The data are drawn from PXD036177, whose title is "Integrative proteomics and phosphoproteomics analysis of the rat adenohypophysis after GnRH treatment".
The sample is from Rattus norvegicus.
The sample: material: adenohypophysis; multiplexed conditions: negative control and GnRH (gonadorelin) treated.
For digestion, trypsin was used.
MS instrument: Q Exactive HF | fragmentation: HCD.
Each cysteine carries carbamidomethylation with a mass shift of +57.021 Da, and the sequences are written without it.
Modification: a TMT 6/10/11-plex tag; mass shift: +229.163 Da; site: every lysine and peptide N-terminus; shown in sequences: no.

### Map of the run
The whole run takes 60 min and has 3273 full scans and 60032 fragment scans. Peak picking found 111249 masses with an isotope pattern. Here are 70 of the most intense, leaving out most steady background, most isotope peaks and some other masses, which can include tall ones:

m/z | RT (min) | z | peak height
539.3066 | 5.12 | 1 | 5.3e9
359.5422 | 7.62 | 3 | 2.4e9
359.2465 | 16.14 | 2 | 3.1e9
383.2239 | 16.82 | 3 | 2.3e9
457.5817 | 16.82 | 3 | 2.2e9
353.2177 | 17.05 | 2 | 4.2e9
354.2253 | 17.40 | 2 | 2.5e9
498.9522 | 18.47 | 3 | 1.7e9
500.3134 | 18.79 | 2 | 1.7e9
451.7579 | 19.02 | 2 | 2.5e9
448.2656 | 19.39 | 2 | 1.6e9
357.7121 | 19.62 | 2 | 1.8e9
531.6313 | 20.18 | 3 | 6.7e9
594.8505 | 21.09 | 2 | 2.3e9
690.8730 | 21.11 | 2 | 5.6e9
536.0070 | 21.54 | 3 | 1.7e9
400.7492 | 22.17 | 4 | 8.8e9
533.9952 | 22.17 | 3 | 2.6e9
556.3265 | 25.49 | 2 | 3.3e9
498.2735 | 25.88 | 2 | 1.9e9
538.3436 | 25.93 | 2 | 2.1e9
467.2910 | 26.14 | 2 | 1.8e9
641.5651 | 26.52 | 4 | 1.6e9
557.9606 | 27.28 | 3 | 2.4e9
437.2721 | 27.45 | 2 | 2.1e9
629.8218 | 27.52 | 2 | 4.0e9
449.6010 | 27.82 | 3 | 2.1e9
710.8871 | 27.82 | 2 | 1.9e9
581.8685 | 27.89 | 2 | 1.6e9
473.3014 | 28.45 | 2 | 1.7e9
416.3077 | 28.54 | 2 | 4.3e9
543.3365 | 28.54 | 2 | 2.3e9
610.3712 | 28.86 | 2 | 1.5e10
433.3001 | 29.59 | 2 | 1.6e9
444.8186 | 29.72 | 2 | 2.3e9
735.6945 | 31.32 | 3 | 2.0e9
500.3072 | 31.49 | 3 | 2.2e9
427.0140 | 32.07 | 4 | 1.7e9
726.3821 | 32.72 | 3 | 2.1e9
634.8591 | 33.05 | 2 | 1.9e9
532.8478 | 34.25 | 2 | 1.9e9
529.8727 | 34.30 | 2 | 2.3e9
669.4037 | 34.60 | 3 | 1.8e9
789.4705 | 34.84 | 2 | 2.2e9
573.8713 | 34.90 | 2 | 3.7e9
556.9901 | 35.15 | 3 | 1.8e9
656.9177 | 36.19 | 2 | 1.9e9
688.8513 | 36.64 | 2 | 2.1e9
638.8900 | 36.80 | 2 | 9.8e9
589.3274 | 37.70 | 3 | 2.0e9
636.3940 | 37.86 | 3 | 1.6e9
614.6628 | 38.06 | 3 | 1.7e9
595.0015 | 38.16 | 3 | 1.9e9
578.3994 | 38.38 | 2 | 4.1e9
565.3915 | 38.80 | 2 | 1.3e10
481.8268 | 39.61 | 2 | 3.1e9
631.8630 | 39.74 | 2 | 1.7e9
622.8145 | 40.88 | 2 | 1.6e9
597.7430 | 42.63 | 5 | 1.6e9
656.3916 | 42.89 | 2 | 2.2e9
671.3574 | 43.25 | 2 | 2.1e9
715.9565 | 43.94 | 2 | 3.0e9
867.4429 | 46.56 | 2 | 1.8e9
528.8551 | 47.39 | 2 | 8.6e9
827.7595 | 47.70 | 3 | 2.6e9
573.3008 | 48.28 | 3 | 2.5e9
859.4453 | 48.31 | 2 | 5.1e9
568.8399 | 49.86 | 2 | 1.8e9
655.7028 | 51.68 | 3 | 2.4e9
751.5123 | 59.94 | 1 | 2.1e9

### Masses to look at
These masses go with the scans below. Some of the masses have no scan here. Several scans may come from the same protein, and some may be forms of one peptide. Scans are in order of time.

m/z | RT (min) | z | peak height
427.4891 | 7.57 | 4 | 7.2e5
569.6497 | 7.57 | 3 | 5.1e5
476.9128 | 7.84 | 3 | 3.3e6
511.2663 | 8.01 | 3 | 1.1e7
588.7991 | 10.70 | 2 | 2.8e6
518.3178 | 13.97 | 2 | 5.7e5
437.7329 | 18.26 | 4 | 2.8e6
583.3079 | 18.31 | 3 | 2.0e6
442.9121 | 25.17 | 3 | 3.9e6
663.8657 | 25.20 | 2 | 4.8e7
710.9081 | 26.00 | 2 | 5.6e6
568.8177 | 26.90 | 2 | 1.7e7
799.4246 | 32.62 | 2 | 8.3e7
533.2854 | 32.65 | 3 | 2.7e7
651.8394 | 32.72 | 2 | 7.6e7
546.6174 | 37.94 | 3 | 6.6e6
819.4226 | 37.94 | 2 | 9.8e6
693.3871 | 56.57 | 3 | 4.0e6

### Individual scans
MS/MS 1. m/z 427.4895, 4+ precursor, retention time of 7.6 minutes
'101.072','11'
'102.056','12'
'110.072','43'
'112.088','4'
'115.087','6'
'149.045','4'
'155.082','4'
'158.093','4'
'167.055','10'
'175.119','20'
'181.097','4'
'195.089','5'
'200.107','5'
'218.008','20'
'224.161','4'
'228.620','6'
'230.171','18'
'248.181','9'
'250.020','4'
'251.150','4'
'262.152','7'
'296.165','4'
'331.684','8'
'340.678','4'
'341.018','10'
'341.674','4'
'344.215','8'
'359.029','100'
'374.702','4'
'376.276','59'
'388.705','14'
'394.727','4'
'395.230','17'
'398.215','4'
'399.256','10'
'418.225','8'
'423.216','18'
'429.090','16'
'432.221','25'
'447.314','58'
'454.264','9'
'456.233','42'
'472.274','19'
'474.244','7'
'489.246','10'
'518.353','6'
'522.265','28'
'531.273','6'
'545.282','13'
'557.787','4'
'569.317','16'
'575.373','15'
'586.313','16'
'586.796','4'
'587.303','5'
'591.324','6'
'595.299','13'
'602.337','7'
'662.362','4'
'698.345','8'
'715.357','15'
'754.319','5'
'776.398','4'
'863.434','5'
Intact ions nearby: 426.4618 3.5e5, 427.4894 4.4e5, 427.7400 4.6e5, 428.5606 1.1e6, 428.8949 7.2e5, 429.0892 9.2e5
Leading candidate: SHHANSPTAGAAK
P(correct): 99%
Peak annotations: 376.276 -> y1, 447.314 -> y2, 110.072 -> immonium H, 522.265 -> b8-H2O(2+), 432.221 -> b6(2+), 423.216 -> b6-H2O(2+), 230.171 -> tag ion, 575.373 -> y4, 388.705 -> b5(2+), 595.299 -> b10(2+), 454.264 -> b2, 331.684 -> b4(2+), 518.353 -> y3, 591.324 -> b3, 531.273 -> b8(2+), 863.434 -> b6, 557.787 -> b9-H2O(2+), 224.161 -> y2(2+), 662.362 -> b4, 296.165 -> b3(2+), 776.398 -> b5, 586.796 -> b10-NH3(2+)

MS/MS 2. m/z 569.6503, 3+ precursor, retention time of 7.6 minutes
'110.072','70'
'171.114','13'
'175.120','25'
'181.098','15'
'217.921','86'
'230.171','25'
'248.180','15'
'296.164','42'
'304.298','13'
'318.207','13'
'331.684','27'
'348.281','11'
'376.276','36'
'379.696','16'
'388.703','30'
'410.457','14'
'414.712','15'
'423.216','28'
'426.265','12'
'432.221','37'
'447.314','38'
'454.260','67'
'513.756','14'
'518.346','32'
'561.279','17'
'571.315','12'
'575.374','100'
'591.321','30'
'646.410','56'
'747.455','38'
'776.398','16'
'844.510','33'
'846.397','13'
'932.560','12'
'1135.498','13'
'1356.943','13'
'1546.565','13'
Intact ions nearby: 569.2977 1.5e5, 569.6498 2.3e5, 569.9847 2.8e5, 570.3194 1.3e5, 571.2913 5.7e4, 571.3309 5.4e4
The same neutral mass as scan 1, in a different charge state and at about the same time. Shared peaks include scan 1's b4(2+), b5, b5(2+), b6(2+), y1, y2, y3 and y4.
Leading candidate: SHHANSPTAGAAK
P(correct): 99%
Peak annotations: 575.374 -> y4, 110.072 -> immonium H, 454.260 -> b2, 646.410 -> y5, 296.164 -> b3(2+), 747.455 -> y6, 447.314 -> y2, 432.221 -> b6(2+), 376.276 -> y1, 844.510 -> y7, 518.346 -> y3, 388.703 -> b5(2+), 591.321 -> b3, 423.216 -> b6-H2O(2+), 331.684 -> b4(2+), 230.171 -> tag ion, 776.398 -> b5, 379.696 -> b5-H2O(2+), 846.397 -> b6-NH3, 426.265 -> a2

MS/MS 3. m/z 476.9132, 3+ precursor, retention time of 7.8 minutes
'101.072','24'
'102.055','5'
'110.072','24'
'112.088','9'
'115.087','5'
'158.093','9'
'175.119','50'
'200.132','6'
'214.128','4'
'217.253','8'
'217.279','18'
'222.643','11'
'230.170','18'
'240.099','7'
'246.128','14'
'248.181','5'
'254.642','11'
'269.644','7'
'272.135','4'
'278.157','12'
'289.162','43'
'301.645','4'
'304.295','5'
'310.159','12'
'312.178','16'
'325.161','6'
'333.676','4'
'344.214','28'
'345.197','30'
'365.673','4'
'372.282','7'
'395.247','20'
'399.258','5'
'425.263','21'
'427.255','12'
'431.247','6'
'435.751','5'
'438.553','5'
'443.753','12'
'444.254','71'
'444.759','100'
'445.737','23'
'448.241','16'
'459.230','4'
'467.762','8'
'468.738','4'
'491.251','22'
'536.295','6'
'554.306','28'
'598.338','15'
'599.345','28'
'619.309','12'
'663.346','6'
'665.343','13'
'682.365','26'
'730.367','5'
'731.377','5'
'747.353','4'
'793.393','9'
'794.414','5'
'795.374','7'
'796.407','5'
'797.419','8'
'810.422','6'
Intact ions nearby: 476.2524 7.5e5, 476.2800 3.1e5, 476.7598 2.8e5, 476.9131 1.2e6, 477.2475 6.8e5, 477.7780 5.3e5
Leading candidate: NM(ox)QQQELHR
P(correct): 99%
Peak annotations: 175.119 -> y1, 344.214 -> b1, 554.306 -> y4, 682.365 -> y5, 110.072 -> immonium H, 101.072 -> immonium Q, 491.251 -> b2, 425.263 -> y3, 230.170 -> tag ion, 312.178 -> y2, 665.343 -> y5-NH3, 619.309 -> b3, 112.088 -> immonium R-NH3, 158.093 -> y1-NH3, 793.393 -> y6-NH3, 536.295 -> y4-H2O, 810.422 -> y6, 102.055 -> immonium E

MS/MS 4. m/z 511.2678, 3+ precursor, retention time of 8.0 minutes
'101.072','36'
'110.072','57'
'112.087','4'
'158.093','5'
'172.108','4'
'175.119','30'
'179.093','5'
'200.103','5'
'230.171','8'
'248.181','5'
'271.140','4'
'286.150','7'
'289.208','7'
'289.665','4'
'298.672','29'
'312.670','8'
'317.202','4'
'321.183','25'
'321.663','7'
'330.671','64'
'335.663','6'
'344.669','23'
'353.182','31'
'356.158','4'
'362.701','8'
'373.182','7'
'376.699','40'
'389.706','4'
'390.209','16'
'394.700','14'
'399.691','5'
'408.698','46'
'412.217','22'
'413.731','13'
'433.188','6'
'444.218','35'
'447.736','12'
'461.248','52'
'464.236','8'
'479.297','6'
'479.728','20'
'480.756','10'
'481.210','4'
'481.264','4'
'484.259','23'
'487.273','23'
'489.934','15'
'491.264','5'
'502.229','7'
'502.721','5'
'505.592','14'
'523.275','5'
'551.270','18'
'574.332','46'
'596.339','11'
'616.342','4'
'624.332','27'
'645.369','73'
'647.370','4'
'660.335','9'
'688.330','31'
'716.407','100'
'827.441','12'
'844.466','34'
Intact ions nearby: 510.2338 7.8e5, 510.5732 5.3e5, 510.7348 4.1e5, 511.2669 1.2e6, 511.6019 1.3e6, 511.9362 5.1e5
Leading candidate: SM(ox)SHQAAIASQR
P(correct): 99%
Peak annotations: 716.407 -> y7, 645.369 -> y6, 110.072 -> immonium H, 461.248 -> y4, 574.332 -> y5, 408.698 -> b5(2+), 101.072 -> immonium Q, 444.218 -> b6(2+), 844.466 -> y8, 688.330 -> b4, 175.119 -> y1, 624.332 -> b4-CH4SO, 344.669 -> b4(2+), 487.273 -> b3-CH4SO, 551.270 -> b3, 390.209 -> y3, 489.934 -> prec-CH4SO(3+), 505.592 -> prec-NH3(3+), 413.731 -> y8-H2O(2+), 827.441 -> y8-NH3, 660.335 -> a4, 464.236 -> b2, 230.171 -> tag ion, 289.208 -> a1, 286.150 -> y2-NH3, 373.182 -> y3-NH3, 335.663 -> b4-H2O(2+), 158.093 -> y1-NH3, 523.275 -> a3, 491.264 -> y9(2+), 200.103 -> internal QA, 399.691 -> b5-H2O(2+), 112.087 -> immonium R-NH3, 317.202 -> b1, 271.140 -> internal QAA, 172.108 -> internal QA-CO

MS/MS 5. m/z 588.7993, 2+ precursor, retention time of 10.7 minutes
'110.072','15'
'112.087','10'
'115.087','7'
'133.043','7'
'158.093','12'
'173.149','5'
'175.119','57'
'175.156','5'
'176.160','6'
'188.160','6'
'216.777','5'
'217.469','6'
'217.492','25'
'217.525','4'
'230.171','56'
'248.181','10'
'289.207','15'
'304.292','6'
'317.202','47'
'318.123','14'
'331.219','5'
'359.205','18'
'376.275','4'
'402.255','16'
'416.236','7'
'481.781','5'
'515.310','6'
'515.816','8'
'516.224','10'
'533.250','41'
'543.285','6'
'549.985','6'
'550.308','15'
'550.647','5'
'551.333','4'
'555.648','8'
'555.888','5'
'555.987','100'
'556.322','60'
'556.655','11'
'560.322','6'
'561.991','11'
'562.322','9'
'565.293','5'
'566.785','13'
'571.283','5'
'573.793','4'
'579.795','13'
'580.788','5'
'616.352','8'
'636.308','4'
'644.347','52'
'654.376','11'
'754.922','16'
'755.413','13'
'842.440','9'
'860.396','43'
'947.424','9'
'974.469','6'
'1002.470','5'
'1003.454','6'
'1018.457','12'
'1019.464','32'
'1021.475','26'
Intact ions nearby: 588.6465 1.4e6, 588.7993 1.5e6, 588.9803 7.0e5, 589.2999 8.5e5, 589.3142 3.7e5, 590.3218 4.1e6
Leading candidate: SPTEPTCR
P(correct): 60%
Peak annotations: 175.119 -> y1, 230.171 -> tag ion, 644.347 -> b4, 317.202 -> b1, 860.396 -> y7, 533.250 -> y4, 289.207 -> a1, 318.123 -> y2-NH3, 579.795 -> prec-H2O(2+), 158.093 -> y1-NH3, 516.224 -> y4-NH3, 112.087 -> immonium R-NH3, 842.440 -> b6, 616.352 -> a4, 133.043 -> immonium C(cam), 1002.470 -> b7

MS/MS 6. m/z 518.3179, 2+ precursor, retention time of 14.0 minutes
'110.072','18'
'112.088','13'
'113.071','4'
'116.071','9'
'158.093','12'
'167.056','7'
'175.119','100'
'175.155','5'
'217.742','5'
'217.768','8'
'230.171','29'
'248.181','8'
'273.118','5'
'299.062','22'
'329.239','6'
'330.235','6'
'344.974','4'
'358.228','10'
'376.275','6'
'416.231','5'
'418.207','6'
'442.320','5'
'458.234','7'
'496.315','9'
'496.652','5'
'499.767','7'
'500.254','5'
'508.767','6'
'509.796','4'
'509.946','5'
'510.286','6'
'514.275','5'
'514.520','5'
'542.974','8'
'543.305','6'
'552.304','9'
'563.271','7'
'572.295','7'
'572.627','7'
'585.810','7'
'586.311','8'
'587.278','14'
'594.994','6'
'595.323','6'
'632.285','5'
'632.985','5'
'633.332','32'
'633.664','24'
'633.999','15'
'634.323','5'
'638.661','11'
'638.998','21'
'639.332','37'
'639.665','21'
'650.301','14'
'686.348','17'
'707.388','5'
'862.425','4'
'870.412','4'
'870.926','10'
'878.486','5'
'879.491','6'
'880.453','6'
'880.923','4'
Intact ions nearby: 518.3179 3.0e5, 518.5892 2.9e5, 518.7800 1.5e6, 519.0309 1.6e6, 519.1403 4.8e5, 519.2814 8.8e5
Leading candidate: no confident match

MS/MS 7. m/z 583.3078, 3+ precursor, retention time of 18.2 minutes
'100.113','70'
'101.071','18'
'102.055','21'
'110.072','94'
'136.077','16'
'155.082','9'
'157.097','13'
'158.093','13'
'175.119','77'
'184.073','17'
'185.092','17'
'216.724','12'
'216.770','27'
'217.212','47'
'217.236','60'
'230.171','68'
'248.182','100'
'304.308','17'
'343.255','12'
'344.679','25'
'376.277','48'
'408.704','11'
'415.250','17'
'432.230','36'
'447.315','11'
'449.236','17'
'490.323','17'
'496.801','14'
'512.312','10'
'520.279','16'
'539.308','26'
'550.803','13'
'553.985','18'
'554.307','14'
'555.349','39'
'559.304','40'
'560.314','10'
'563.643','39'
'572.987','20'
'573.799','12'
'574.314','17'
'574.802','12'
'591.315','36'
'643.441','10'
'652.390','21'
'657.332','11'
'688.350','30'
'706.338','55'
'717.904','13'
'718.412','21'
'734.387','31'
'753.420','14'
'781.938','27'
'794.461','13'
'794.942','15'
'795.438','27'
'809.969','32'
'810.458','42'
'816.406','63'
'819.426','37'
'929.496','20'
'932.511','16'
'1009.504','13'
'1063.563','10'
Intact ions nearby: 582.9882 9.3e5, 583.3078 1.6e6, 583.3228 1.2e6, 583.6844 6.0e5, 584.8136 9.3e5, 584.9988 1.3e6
Leading candidate: NSQEQLLDAAHHR
P(correct): 99%
Peak annotations: 110.072 -> immonium H, 175.119 -> y1, 230.171 -> tag ion, 816.406 -> b5, 706.338 -> y6, 559.304 -> b3, 819.426 -> y7, 591.315 -> y5, 688.350 -> b4, 102.055 -> immonium E, 929.496 -> b6, 101.071 -> immonium Q, 449.236 -> y3, 932.511 -> y8, 520.279 -> y4, 158.093 -> y1-NH3

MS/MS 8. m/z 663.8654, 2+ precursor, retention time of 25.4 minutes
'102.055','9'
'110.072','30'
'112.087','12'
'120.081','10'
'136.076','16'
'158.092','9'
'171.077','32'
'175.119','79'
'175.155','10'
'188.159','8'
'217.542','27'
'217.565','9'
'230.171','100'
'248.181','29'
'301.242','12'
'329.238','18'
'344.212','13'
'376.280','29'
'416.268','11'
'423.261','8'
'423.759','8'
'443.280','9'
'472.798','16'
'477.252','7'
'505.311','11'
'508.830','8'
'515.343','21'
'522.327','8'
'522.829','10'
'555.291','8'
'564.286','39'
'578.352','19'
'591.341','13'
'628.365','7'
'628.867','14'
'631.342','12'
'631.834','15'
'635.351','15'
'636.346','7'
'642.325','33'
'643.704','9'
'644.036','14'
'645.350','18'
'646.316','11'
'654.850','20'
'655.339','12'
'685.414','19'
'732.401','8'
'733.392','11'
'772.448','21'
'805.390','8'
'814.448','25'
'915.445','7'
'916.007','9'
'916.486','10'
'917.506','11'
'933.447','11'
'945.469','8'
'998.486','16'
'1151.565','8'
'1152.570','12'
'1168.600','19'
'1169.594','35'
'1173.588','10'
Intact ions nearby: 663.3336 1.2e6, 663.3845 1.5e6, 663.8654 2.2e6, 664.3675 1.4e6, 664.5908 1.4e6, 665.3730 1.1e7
Leading candidate: VNLESPGPER
P(correct): 99%
Peak annotations: 230.171 -> tag ion, 175.119 -> y1, 642.325 -> y6, 772.448 -> b5, 654.850 -> prec-H2O(2+), 685.414 -> b4, 329.238 -> b1, 998.486 -> y9, 112.087 -> immonium R-NH3, 655.339 -> prec-NH3(2+), 301.242 -> a1, 443.280 -> b2, 102.055 -> immonium E, 158.092 -> y1-NH3, 555.291 -> y5

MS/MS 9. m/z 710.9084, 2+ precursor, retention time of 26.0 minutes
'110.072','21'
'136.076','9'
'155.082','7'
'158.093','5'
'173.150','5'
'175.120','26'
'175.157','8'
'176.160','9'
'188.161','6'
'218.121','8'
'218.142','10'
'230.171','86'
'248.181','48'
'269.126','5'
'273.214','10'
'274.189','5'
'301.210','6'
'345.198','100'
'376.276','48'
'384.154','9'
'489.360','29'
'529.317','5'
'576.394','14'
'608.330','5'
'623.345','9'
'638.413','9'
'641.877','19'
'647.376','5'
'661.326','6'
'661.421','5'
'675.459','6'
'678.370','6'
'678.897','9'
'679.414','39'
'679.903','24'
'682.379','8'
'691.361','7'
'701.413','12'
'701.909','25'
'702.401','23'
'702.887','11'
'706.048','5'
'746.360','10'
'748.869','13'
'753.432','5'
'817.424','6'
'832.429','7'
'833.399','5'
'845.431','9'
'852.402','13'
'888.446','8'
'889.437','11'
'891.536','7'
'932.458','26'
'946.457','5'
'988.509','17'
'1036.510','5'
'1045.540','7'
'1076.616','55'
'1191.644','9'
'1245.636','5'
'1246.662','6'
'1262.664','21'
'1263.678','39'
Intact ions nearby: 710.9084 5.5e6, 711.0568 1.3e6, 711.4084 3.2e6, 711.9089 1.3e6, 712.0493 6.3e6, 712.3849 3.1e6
Leading candidate: DSTQVGDLK
P(correct): 80%
Peak annotations: 345.198 -> b1, 230.171 -> tag ion, 1076.616 -> y8, 376.276 -> y1, 489.360 -> y2, 932.458 -> b7, 701.909 -> prec-H2O(2+), 702.401 -> prec-NH3(2+), 1045.540 -> b8, 817.424 -> b6

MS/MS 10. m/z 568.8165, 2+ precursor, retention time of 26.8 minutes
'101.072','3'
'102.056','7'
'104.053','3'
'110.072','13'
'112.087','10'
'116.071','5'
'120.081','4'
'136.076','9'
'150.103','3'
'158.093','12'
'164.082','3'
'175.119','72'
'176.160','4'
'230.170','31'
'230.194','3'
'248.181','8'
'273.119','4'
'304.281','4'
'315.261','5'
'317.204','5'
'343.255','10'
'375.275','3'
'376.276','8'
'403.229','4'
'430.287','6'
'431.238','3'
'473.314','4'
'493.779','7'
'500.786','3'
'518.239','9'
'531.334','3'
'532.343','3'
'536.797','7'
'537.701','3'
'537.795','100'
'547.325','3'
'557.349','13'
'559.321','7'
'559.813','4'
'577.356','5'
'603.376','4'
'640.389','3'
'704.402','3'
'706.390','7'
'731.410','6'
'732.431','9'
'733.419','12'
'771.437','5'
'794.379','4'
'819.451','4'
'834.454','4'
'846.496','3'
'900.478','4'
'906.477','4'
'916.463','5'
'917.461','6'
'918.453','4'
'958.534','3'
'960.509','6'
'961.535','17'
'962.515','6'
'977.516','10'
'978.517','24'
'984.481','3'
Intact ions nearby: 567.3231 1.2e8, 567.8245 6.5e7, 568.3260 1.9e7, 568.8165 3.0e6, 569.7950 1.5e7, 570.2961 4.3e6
Leading candidate: LSFEQQR
P(correct): 80%
Peak annotations: 175.119 -> y1, 230.170 -> tag ion, 158.093 -> y1-NH3, 112.087 -> immonium R-NH3, 343.255 -> b1, 102.056 -> immonium E, 430.287 -> b2, 962.515 -> b6, 577.356 -> b3, 315.261 -> a1, 559.813 -> prec-H2O(2+), 794.379 -> y6, 834.454 -> b5, 120.081 -> immonium F, 431.238 -> y3, 101.072 -> immonium Q

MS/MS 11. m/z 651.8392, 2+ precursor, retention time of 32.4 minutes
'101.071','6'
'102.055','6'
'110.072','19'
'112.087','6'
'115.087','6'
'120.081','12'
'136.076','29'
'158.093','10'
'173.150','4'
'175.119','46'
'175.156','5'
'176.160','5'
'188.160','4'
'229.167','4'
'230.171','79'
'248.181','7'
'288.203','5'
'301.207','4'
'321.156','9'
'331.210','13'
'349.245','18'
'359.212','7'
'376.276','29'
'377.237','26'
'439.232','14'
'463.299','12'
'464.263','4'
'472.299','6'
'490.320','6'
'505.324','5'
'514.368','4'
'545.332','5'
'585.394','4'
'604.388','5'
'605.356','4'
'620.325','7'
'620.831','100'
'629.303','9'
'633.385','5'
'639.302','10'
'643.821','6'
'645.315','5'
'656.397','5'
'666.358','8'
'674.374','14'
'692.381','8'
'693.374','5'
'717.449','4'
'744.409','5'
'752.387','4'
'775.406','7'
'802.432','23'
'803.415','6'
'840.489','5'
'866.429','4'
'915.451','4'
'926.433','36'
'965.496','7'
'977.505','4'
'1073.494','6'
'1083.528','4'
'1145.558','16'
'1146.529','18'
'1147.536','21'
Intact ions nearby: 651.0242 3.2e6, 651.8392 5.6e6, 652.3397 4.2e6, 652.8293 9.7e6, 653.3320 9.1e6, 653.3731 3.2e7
Leading candidate: FPAEQYYR
P(correct): 99%
Peak annotations: 230.171 -> tag ion, 175.119 -> y1, 926.433 -> y7, 136.076 -> immonium Y, 377.237 -> b1, 802.432 -> b5, 349.245 -> a1, 674.374 -> b4, 120.081 -> immonium F, 158.093 -> y1-NH3, 629.303 -> y4, 321.156 -> y2-NH3, 965.496 -> b6, 101.071 -> immonium Q, 112.087 -> immonium R-NH3, 102.055 -> immonium E, 545.332 -> b3

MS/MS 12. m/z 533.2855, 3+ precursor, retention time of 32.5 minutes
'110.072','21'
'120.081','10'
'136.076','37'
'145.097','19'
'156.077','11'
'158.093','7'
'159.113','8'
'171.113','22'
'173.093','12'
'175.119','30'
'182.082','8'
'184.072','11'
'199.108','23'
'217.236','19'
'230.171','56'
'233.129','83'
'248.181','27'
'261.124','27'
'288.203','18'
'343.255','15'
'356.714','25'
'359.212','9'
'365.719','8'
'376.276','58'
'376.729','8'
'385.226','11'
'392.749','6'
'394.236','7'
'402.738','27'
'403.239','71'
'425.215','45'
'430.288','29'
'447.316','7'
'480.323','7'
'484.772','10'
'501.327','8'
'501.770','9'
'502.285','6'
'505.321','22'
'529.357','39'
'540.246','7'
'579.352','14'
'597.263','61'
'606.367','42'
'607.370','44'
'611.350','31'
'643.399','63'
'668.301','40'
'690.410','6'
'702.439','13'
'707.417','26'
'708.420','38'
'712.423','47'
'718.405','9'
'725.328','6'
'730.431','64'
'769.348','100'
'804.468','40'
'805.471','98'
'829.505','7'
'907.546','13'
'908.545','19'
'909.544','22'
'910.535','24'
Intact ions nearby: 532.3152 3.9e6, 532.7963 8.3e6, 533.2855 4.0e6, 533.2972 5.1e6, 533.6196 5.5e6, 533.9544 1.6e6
Leading candidate: LSVNSVTAGDYSR
P(correct): 99%
Peak annotations: 769.348 -> y7, 730.431 -> b5, 643.399 -> b4, 597.263 -> y5, 230.171 -> tag ion, 712.423 -> b5-H2O, 425.215 -> y3, 668.301 -> y6, 529.357 -> b3, 136.076 -> immonium Y, 175.119 -> y1, 430.288 -> b2, 343.255 -> b1, 702.439 -> a5, 158.093 -> y1-NH3, 540.246 -> y4, 829.505 -> b6

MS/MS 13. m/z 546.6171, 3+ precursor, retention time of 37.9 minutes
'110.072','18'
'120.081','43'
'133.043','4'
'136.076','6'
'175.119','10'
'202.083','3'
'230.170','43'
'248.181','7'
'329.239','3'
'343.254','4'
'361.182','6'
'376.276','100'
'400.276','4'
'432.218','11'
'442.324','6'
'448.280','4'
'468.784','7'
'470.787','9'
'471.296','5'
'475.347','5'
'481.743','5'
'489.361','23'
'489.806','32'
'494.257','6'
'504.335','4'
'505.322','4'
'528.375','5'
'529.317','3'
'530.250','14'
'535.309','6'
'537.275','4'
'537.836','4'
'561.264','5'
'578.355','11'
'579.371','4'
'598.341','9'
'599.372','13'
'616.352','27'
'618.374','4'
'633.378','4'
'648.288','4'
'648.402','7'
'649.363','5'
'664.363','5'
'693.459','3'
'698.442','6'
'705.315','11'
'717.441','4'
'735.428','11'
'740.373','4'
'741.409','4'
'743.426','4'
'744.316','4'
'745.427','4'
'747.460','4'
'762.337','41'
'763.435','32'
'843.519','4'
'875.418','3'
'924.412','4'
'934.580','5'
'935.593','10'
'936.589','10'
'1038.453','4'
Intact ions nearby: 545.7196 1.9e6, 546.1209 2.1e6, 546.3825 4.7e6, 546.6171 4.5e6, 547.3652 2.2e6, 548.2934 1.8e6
Leading candidate: LEGSFLGGSEAGER
P(correct): 99%
Peak annotations: 120.081 -> immonium F, 230.170 -> tag ion, 762.337 -> y8, 616.352 -> b4, 432.218 -> y4, 705.315 -> y7, 175.119 -> y1, 598.341 -> b4-H2O, 361.182 -> y3, 561.264 -> y5, 343.254 -> b1, 744.316 -> y8-H2O, 648.288 -> y6, 875.418 -> y9, 202.083 -> internal GGS, 529.317 -> b3

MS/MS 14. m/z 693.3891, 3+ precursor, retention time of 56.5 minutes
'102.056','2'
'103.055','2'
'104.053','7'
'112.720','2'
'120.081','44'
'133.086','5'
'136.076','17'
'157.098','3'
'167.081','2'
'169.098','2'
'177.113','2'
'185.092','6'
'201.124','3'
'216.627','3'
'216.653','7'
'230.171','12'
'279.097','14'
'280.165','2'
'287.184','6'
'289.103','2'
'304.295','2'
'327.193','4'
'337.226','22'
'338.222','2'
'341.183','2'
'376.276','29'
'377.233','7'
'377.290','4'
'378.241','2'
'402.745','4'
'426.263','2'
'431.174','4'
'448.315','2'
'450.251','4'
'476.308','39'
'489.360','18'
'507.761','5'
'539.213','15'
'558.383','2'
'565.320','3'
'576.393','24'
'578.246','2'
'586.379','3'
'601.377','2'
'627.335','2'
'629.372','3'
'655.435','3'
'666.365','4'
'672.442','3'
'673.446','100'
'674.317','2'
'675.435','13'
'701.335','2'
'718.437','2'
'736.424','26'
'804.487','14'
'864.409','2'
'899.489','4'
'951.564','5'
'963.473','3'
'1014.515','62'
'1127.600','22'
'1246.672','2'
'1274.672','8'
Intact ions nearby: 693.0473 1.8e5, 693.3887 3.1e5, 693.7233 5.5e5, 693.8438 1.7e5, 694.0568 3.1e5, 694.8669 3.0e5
Leading candidate: FVPYYDLFMPSLK
P(correct): 99%
Peak annotations: 673.446 -> y4, 1014.515 -> b6, 120.081 -> immonium F, 476.308 -> b2, 376.276 -> y1, 736.424 -> b4, 576.393 -> y3, 1127.600 -> b7, 337.226 -> y4(2+), 489.360 -> y2, 136.076 -> immonium Y, 539.213 -> internal PYYD, 804.487 -> y5, 279.097 -> internal YD, 230.171 -> tag ion, 1274.672 -> b8, 104.053 -> immonium M, 185.092 -> internal PS, 951.564 -> y6, 402.745 -> y5(2+), 899.489 -> b5, 201.124 -> internal SL, 655.435 -> y4-H2O, 157.098 -> internal PS-CO, 448.315 -> a2, 1246.672 -> a8, 558.383 -> y3-H2O, 167.081 -> internal PS-H2O

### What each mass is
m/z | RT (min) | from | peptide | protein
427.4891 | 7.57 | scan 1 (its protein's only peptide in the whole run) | SHHANSPTAGAAK | Mapre2 (rests on one peptide)
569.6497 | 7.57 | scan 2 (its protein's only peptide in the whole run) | SHHANSPTAGAAK | Mapre2 (rests on one peptide)
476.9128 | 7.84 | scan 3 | NM(ox)QQQELHR | Smg6
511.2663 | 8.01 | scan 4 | SM(ox)SHQAAIASQR | Vps26b
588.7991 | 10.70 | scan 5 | SPTEPTCR (uncertain) | Bltp1, if the peptide is right
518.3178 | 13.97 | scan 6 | no label | -
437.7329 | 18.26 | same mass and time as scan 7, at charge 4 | NSQEQLLDAAHHR | Bltp1
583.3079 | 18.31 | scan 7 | NSQEQLLDAAHHR | Bltp1
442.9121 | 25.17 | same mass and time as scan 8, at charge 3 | VNLESPGPER | Vgf
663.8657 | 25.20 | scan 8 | VNLESPGPER | Vgf
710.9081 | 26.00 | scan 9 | DSTQVGDLK (uncertain) | Cables1, if the peptide is right
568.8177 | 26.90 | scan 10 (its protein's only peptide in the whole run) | LSFEQQR (uncertain) | Ccpg1, if the peptide is right (rests on one peptide)
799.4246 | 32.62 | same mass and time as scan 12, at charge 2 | LSVNSVTAGDYSR | Tsn
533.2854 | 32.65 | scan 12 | LSVNSVTAGDYSR | Tsn
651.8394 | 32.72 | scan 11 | FPAEQYYR | Tsn
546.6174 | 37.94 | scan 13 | LEGSFLGGSEAGER | Vgf
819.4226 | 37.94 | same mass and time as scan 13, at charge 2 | LEGSFLGGSEAGER | Vgf
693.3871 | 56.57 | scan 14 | FVPYYDLFMPSLK | Ipo5

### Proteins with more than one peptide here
- Scans 8 and 13: 2 peptides of Neurosecretory protein VGF (Vgf, P20156). These scans cover residues 198-207 and 285-298 of its 617 residues.
- Scans 11 and 12: 2 peptides of Translin (Tsn, E9PT79). These scans cover residues 154-161 and 232-244 of its 306 residues.